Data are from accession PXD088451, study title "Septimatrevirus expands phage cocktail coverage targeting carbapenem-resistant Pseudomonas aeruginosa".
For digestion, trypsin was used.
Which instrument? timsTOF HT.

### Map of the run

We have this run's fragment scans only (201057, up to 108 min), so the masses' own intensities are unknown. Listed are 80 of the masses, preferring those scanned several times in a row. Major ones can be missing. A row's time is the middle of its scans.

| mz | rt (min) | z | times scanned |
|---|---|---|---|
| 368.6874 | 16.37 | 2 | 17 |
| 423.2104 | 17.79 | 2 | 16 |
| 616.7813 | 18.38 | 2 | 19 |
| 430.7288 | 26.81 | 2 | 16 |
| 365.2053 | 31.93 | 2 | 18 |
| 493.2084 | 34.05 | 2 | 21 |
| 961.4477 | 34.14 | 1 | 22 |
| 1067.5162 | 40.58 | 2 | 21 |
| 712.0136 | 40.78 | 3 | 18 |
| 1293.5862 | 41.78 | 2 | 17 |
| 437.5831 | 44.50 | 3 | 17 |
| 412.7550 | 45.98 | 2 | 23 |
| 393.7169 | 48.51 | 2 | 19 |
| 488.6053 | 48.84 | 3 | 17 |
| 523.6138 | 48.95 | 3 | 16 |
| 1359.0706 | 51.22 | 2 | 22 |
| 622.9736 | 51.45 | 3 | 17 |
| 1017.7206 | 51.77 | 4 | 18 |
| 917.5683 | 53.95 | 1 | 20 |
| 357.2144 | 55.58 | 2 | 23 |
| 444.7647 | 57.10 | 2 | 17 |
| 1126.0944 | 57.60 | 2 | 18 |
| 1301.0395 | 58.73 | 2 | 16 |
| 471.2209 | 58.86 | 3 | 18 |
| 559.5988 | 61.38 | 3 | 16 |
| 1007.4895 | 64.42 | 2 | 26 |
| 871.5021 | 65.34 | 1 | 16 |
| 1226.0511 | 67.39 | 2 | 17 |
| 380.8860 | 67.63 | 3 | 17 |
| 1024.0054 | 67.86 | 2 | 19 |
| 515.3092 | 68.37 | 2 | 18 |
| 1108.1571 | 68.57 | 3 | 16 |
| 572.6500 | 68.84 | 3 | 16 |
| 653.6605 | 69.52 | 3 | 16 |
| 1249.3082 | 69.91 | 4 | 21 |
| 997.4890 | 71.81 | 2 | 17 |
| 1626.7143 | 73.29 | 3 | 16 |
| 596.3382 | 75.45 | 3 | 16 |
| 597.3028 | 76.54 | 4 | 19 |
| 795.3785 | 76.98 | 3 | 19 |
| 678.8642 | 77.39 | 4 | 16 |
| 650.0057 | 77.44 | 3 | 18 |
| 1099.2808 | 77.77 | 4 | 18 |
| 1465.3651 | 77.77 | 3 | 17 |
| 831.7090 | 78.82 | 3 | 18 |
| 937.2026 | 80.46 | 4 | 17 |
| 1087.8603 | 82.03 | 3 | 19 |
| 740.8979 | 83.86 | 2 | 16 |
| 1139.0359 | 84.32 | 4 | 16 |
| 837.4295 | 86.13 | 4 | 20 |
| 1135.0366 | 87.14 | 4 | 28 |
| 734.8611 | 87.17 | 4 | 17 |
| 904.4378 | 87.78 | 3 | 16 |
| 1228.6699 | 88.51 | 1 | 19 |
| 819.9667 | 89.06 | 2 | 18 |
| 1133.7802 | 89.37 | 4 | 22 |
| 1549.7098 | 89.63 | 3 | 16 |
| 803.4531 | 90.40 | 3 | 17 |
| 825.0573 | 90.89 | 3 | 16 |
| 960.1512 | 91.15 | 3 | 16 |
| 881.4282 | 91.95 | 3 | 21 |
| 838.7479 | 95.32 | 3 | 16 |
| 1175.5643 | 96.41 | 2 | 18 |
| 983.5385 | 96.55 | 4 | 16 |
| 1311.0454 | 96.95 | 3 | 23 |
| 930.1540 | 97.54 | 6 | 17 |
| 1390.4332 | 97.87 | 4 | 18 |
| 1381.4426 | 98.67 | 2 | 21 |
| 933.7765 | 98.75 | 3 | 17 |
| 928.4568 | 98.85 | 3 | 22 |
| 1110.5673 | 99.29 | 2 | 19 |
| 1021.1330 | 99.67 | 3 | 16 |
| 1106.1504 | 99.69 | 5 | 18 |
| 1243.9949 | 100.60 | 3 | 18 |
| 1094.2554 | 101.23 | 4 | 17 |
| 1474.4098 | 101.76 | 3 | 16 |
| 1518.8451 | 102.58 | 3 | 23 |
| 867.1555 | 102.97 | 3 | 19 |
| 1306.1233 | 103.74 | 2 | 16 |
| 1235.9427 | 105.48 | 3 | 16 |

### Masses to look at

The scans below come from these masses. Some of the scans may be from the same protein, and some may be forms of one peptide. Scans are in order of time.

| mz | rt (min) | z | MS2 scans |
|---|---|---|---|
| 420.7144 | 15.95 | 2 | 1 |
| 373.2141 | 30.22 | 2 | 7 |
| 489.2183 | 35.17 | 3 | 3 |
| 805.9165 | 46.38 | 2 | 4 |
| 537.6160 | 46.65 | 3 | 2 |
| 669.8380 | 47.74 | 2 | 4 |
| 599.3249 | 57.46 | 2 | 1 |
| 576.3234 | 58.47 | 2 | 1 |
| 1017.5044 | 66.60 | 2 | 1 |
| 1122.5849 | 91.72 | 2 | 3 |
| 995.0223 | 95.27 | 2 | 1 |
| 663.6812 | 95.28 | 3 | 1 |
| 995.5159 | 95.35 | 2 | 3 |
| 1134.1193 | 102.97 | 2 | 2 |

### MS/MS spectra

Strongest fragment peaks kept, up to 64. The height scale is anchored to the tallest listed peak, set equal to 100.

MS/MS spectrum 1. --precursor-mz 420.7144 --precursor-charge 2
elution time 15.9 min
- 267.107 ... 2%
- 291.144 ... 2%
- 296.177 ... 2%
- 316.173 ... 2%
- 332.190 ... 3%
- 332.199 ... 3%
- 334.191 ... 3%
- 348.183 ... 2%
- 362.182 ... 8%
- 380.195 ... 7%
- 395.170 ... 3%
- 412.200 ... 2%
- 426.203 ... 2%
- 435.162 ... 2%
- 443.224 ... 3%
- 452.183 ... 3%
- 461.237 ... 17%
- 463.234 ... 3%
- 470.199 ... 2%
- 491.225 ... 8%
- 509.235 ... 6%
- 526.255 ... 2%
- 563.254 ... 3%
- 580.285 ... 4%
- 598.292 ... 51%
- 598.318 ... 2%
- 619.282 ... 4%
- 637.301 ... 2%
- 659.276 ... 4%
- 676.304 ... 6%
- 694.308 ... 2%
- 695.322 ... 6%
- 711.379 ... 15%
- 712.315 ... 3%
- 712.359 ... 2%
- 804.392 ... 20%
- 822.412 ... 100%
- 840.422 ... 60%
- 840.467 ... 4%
Top candidate: ELHEQGK [99%]
Annotated peaks:
  840.42 prec
  598.29 y5
  461.24 y4
  711.38 y6
  362.18 b3-H2O
  491.23 b4-H2O
  380.20 b3
  509.24 b4
  676.30 b6-H2O
  580.29 y5-H2O
  619.28 b5-H2O
  332.19 y3
  443.22 y4-H2O
  395.17 int(HEQ)
  694.31 b6
  412.20 prec-NH3^2
  637.30 b5

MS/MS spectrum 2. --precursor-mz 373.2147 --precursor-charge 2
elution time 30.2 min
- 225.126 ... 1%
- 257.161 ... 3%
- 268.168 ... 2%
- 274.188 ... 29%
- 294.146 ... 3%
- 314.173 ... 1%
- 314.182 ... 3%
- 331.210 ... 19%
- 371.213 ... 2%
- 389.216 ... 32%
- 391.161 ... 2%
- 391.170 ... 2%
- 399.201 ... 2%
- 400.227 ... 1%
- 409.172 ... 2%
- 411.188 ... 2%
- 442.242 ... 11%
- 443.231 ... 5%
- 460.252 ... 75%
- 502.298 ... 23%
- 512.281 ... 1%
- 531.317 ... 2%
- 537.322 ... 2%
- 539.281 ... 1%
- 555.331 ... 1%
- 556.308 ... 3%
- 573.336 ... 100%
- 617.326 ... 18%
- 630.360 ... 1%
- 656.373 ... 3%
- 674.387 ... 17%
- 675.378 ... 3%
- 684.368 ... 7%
Top candidate: ATLEGVR [95%]
Annotated peaks:
  573.34 y5
  460.25 y4
  274.19 y2
  331.21 y3
  674.39 y6
  442.24 y4-H2O
  556.31 y5-NH3
  257.16 y2-NH3
  314.18 y3-NH3
  656.37 y6-H2O
  268.17 b3-H2O
  555.33 y5-H2O

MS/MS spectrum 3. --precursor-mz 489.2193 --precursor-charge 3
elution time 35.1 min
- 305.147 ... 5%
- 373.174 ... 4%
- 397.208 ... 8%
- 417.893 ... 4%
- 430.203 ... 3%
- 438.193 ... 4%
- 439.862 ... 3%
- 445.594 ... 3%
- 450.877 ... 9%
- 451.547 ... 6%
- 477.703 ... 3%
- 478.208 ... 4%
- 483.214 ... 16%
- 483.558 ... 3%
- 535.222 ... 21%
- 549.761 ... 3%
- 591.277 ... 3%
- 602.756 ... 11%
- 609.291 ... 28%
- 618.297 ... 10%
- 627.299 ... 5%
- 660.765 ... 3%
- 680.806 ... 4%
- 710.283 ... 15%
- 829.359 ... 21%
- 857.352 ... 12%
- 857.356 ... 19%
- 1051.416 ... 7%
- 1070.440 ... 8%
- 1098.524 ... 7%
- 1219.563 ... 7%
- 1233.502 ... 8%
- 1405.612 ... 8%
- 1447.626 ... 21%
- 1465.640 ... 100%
Top candidate: DDHREGFPDYSK [99%]
Annotated peaks:
  1465.64 prec
  609.29 y5
  829.36 a7
  535.22 b9^2
  483.21 prec-H2O^3
  710.28 b6
  857.35 b7
  618.30 y10^2
  450.88 y11^3
  397.21 y3
  1051.42 b9-H2O
  1098.52 y9
  305.15 y5^2
  591.28 y5-H2O
  477.70 b8^2
  549.76 y9^2

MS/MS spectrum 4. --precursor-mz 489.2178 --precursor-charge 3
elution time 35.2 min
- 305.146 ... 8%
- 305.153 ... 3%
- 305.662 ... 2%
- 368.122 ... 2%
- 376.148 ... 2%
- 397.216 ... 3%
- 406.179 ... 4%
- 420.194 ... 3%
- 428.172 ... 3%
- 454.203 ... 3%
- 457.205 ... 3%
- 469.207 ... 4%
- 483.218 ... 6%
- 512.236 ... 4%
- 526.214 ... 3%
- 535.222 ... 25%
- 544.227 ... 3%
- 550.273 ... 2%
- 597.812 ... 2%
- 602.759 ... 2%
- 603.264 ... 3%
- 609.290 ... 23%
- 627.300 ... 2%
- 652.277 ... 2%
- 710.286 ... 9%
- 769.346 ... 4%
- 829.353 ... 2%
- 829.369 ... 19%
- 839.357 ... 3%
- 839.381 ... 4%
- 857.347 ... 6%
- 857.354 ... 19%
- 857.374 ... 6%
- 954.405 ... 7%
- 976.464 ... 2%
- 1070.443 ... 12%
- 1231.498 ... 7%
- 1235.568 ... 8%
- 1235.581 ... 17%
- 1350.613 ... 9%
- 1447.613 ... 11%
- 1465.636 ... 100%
The same precursor as scan 3 and at about the same time. Shared peaks include that scan's b6, b7, b9^2, y3, y5 and y5^2.
Top candidate: DDHREGFPDYSK [99%]
Annotated peaks:
  1465.64 prec
  535.22 b9^2
  609.29 y5
  857.35 b7
  1235.58 y10
  710.29 b6
  1350.61 y11
  305.15 y5^2
  954.41 b8
  483.22 prec-H2O^3
  512.24 y4
  526.21 b9-H2O^2
  397.22 y3
  839.36 b7-H2O
  368.12 b3
  376.15 int(PDY)

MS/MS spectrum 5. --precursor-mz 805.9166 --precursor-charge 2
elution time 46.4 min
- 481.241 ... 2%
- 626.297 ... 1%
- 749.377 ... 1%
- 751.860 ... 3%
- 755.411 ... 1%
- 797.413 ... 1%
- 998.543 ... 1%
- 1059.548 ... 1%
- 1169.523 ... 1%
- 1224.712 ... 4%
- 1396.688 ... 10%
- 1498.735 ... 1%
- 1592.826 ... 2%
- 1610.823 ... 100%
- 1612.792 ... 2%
Top candidate: LTHEAC[Carbamidomethyl]DQLTVVPK [90%]
Annotated peaks:
  1610.82 prec
  1396.69 y12
  481.24 b4
  1059.55 y9
  1169.52 b10
  749.38 y13^2

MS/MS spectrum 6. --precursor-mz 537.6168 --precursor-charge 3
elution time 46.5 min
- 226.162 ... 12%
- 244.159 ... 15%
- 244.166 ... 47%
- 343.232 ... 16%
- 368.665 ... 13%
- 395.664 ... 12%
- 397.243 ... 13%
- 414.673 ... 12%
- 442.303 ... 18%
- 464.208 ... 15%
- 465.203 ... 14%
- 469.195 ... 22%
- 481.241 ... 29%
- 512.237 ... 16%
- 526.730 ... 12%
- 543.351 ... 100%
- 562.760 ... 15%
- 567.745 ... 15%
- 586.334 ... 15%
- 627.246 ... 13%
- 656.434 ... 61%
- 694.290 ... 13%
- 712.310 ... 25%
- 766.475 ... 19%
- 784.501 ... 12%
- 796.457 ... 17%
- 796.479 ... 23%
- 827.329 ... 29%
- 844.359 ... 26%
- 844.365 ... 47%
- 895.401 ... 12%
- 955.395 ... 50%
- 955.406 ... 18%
Top candidate: LTHEAC[Carbamidomethyl]DQLTVVPK [99%]
Annotated peaks:
  543.35 y5
  656.43 y6
  955.40 b8
  244.17 y2
  481.24 b4
  827.33 b7
  712.31 b6
  469.20 b8-H2O^2
  442.30 y4
  343.23 y3
  397.24 int(TVVP)
  784.50 y7

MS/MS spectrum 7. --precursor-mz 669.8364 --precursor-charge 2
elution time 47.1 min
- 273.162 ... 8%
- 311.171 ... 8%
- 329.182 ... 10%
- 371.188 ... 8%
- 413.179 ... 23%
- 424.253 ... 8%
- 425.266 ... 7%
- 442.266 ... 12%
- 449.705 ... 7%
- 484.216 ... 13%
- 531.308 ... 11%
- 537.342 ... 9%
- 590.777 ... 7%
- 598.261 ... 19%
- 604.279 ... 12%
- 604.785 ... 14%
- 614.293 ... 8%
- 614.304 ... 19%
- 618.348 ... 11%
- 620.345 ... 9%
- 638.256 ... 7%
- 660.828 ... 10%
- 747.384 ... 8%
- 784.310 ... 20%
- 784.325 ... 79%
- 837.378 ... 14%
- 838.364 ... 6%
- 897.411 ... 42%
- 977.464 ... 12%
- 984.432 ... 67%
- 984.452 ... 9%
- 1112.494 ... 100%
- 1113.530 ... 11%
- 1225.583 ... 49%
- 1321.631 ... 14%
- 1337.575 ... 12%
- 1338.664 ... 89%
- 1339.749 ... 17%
Top candidate: ILGASIDANAHEQ [99%]
Annotated peaks:
  1112.49 y11
  1338.66 prec
  784.33 y7
  984.43 y9
  1225.58 y12
  897.41 y8
  413.18 y3
  598.26 y5
  604.79 y12-NH3^2
  484.22 y4
  442.27 b5
  329.18 int(LGAS)
  660.83 prec-H2O^2
  537.34 b6-H2O
  424.25 b5-H2O

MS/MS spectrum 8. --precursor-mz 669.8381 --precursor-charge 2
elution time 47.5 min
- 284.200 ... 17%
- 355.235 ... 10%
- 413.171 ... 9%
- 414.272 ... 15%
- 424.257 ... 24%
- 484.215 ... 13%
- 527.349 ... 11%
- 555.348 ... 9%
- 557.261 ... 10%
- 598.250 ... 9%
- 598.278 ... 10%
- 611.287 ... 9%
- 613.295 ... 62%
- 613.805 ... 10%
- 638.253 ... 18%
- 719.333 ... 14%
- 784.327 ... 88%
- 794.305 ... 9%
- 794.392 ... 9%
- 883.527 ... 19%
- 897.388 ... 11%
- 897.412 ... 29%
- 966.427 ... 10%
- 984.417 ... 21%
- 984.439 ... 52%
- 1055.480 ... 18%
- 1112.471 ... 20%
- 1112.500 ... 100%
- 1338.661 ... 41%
Same precursor as scan 7 and at about the same time. Shared peaks include that scan's y3, y4, y5, y7, y8, y9 and y11.
Top candidate: ILGASIDANAHEQ [99%]
Annotated peaks:
  1112.50 y11
  784.33 y7
  613.30 y12^2
  984.44 y9
  1338.66 prec
  897.41 y8
  424.26 b5-H2O
  1055.48 y10
  284.20 b3
  484.22 y4
  966.43 y9-H2O
  355.24 b4
  413.17 y3
  598.25 y5
  555.35 b6

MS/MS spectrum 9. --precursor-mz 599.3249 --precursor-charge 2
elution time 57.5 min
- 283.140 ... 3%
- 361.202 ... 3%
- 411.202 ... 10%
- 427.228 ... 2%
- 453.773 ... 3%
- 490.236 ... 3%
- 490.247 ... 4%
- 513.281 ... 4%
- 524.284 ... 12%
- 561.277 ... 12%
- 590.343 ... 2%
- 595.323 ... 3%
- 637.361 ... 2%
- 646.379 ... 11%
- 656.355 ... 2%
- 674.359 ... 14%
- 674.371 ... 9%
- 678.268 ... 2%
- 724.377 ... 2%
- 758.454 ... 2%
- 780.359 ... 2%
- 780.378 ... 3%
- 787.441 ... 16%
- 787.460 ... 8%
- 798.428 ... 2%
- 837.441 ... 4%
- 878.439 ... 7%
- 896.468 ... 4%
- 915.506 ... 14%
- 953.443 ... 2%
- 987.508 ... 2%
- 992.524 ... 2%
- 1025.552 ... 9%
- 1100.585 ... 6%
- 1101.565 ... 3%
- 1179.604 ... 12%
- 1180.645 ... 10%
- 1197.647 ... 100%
Top candidate: PGQQIIAEWR [99%]
Annotated peaks:
  787.44 y6
  915.51 y7
  674.36 y5
  524.28 b5
  561.28 y4
  411.20 b4
  1025.55 y8-H2O
  1100.59 y9
  837.44 b8
  513.28 y8-H2O^2
  361.20 y2
  283.14 b3
  490.24 y3
  427.23 int(GQQI)
  656.36 y5-H2O
  637.36 b6

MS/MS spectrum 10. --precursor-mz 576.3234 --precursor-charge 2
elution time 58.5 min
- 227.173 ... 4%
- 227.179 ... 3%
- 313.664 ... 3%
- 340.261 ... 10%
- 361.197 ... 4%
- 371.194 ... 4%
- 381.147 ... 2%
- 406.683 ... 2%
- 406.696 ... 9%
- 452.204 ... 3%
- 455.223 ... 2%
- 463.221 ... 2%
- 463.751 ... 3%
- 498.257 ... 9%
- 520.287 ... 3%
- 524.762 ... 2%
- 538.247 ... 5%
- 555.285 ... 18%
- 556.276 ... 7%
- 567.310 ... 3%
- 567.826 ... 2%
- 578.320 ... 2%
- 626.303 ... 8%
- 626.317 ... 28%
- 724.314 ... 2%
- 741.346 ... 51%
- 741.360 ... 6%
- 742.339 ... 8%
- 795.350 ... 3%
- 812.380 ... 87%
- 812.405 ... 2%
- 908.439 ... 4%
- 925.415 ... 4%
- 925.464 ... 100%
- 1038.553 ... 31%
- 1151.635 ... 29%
Top candidate: LLLADAGHWR [99%]
Annotated peaks:
  925.46 y8
  812.38 y7
  741.35 y6
  1038.55 y9
  1151.64 prec
  626.32 y5
  555.29 y4
  340.26 b3
  406.70 y7^2
  498.26 y3
  538.25 y4-NH3
  908.44 y8-NH3
  227.17 b2
  361.20 y2
  371.19 int(LADA)
  452.20 int(AGHW)
  313.66 y5^2
  567.31 prec-H2O^2
  795.35 y7-NH3
  724.31 y6-NH3

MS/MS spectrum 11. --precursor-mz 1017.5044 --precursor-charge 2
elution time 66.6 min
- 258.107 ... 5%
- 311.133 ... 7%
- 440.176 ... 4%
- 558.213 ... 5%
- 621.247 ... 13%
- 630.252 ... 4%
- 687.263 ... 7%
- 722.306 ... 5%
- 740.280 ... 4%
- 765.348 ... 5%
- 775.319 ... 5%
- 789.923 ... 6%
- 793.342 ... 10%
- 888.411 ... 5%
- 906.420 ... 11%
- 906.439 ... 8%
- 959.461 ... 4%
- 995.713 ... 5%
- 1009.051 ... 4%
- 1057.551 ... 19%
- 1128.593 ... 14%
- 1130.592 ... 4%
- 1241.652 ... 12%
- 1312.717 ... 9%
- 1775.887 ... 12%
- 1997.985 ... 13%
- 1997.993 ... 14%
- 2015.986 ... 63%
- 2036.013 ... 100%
Top candidate: EQAEYTALATESTEHLLK [90%]
Annotated peaks:
  1057.55 y9
  1128.59 y10
  621.25 b5
  1241.65 y11
  906.42 b8
  793.34 b7
  1312.72 y12
  311.13 b3-H2O
  775.32 b7-H2O
  888.41 b8-H2O
  258.11 b2
  722.31 b6
  440.18 b4-H2O
  959.46 b9-H2O

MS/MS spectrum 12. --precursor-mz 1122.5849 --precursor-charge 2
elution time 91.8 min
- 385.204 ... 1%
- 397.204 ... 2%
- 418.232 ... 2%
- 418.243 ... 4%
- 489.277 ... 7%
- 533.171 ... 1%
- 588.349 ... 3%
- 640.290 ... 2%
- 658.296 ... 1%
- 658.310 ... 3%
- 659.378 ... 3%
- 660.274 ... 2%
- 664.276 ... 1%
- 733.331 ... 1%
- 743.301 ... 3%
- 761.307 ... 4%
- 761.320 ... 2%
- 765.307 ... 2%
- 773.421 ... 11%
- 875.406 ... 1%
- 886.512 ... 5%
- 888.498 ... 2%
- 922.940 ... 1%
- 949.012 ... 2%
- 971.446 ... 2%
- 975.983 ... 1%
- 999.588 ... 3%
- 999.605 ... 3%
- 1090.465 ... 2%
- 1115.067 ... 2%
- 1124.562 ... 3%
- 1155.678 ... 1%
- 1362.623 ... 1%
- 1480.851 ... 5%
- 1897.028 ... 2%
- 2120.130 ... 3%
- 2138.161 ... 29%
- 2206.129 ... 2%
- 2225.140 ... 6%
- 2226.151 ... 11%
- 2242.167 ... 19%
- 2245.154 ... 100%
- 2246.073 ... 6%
Top candidate: AFGLFDGAPGSPAAPTQAVAATAR [60%] / none of these [40%]
Annotated peaks:
  489.28 y5
  418.24 y4
  659.38 y7
  588.35 y6
  888.50 y9

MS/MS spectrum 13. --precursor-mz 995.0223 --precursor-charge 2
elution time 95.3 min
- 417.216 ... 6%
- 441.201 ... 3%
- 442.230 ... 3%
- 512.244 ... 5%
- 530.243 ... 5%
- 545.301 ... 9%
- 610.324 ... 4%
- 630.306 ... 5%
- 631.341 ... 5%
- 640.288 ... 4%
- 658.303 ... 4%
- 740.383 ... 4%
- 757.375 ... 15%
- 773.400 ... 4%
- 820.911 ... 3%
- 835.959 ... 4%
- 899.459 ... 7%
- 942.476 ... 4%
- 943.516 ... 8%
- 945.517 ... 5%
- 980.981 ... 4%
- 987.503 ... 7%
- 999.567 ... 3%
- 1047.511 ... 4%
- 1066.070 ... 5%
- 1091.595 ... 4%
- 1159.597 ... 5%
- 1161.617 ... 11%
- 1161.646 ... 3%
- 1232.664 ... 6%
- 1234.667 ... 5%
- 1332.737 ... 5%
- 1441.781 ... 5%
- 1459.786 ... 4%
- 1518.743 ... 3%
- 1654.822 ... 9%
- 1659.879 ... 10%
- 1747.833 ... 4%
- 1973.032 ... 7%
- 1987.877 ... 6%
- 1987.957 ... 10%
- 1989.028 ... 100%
Top candidate: ESIEAQVAAFLQAGGEIQK [99%]
Annotated peaks:
  1989.03 prec
  757.38 b7
  1161.62 y11
  1659.88 y16
  943.52 y9
  899.46 b9
  1232.66 y12
  631.34 y6
  1441.78 y14-H2O
  1159.60 b11
  530.24 b5
  512.24 b5-H2O
  630.31 a6
  640.29 b6-H2O
  1459.79 y14
  658.30 b6
  441.20 b4-H2O
  442.23 int(IEAQ)

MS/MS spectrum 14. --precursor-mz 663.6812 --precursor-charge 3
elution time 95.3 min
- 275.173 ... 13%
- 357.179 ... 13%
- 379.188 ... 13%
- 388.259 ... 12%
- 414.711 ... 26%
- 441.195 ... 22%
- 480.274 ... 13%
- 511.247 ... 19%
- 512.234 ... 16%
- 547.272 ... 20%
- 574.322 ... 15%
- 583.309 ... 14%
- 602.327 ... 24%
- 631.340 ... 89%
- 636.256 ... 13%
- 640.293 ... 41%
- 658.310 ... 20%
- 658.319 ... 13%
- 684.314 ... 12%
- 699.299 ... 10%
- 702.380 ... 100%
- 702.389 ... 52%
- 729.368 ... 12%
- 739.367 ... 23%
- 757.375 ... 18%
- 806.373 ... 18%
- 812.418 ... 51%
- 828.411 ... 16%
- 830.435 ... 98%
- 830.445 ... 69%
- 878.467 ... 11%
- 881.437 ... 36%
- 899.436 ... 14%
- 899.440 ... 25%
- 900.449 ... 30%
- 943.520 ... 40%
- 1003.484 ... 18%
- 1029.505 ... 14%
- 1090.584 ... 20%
The same neutral mass as scan 13, at another charge and at about the same time. The peaks in common include scan 13's b6, b7, b9, y6 and y9.
Top candidate: ESIEAQVAAFLQAGGEIQK [99%]
Annotated peaks:
  702.38 y7
  830.44 y8
  631.34 y6
  812.42 y8-H2O
  640.29 b6-H2O
  943.52 y9
  881.44 b9-H2O
  899.44 b9
  739.37 b7-H2O
  441.20 b4-H2O
  1090.58 y10
  658.31 b6
  757.38 b7
  828.41 b8
  512.23 b5-H2O
  574.32 y5
  1029.51 b10-NH3
  275.17 y2
  357.18 int(GGEI)
  388.26 y3
  878.47 y17-NH3^2

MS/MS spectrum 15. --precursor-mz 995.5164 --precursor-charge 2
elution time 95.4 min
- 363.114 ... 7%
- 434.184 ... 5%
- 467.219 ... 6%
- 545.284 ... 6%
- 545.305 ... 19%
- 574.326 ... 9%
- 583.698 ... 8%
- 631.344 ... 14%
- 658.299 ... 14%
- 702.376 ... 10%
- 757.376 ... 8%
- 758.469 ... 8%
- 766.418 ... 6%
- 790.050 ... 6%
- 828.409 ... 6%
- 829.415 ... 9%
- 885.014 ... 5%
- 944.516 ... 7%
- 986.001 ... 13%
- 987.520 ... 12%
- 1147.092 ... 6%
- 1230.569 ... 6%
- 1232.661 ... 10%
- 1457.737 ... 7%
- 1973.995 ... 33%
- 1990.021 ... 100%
Top candidate: ESIEAQVAAFLQAGGEIQK selected as M+1 [80%] / ESIEAQVAAFLQ[Deamidated]AGGEIQK [10%]
Annotated peaks (first sequence):
  631.34 y6
  658.30 b6
  986.00 prec-H2O^2
  1232.66 y12
  702.38 y7
  574.33 y5
  829.42 b8 13C
  757.38 b7
  828.41 b8

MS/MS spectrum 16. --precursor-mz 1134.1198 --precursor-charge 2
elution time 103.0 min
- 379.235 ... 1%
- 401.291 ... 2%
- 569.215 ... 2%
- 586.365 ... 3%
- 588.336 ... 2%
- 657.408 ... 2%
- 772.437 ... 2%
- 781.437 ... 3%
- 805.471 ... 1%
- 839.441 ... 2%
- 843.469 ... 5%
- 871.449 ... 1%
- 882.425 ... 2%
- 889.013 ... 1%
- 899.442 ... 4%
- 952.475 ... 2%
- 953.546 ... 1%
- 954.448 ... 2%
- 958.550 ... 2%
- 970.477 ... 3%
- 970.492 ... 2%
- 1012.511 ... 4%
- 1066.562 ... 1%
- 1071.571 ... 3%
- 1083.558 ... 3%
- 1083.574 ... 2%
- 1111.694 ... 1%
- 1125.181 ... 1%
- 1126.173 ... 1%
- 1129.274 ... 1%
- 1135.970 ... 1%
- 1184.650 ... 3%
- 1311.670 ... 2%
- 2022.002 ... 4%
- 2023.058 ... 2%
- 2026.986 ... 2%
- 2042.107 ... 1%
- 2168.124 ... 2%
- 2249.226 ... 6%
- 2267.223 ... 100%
Top candidate: VGAELDNSLALIDIADAGQLLR [99%]
Annotated peaks:
  2267.22 prec
  843.47 y8
  899.44 b9
  586.37 y5
  970.48 b10
  1071.57 y10
  1184.65 y11
  2023.06 y19-NH3
  1083.57 b11
  882.43 b9-NH3
  2168.12 y21
  952.48 b10-H2O
  657.41 y6
  1311.67 b13
  401.29 y3
  772.44 y7
  871.45 a9
  1066.56 b11-NH3

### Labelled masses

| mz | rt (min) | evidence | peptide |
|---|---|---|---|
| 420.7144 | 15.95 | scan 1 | ELHEQGK |
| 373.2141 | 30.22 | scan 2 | ATLEGVR |
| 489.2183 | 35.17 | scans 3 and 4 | DDHREGFPDYSK |
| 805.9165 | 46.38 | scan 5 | LTHEAC[Carbamidomethyl]DQLTVVPK |
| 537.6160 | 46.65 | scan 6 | LTHEAC[Carbamidomethyl]DQLTVVPK |
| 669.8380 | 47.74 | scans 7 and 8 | ILGASIDANAHEQ |
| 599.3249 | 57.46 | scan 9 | PGQQIIAEWR |
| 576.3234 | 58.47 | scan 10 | LLLADAGHWR |
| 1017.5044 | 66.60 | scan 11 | EQAEYTALATESTEHLLK |
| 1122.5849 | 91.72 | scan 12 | AFGLFDGAPGSPAAPTQAVAATAR (uncertain) |
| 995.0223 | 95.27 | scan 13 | ESIEAQVAAFLQAGGEIQK |
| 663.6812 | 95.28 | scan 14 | ESIEAQVAAFLQAGGEIQK |
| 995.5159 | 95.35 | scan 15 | ESIEAQVAAFLQAGGEIQK selected as M+1 (uncertain) |
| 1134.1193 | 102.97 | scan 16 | VGAELDNSLALIDIADAGQLLR |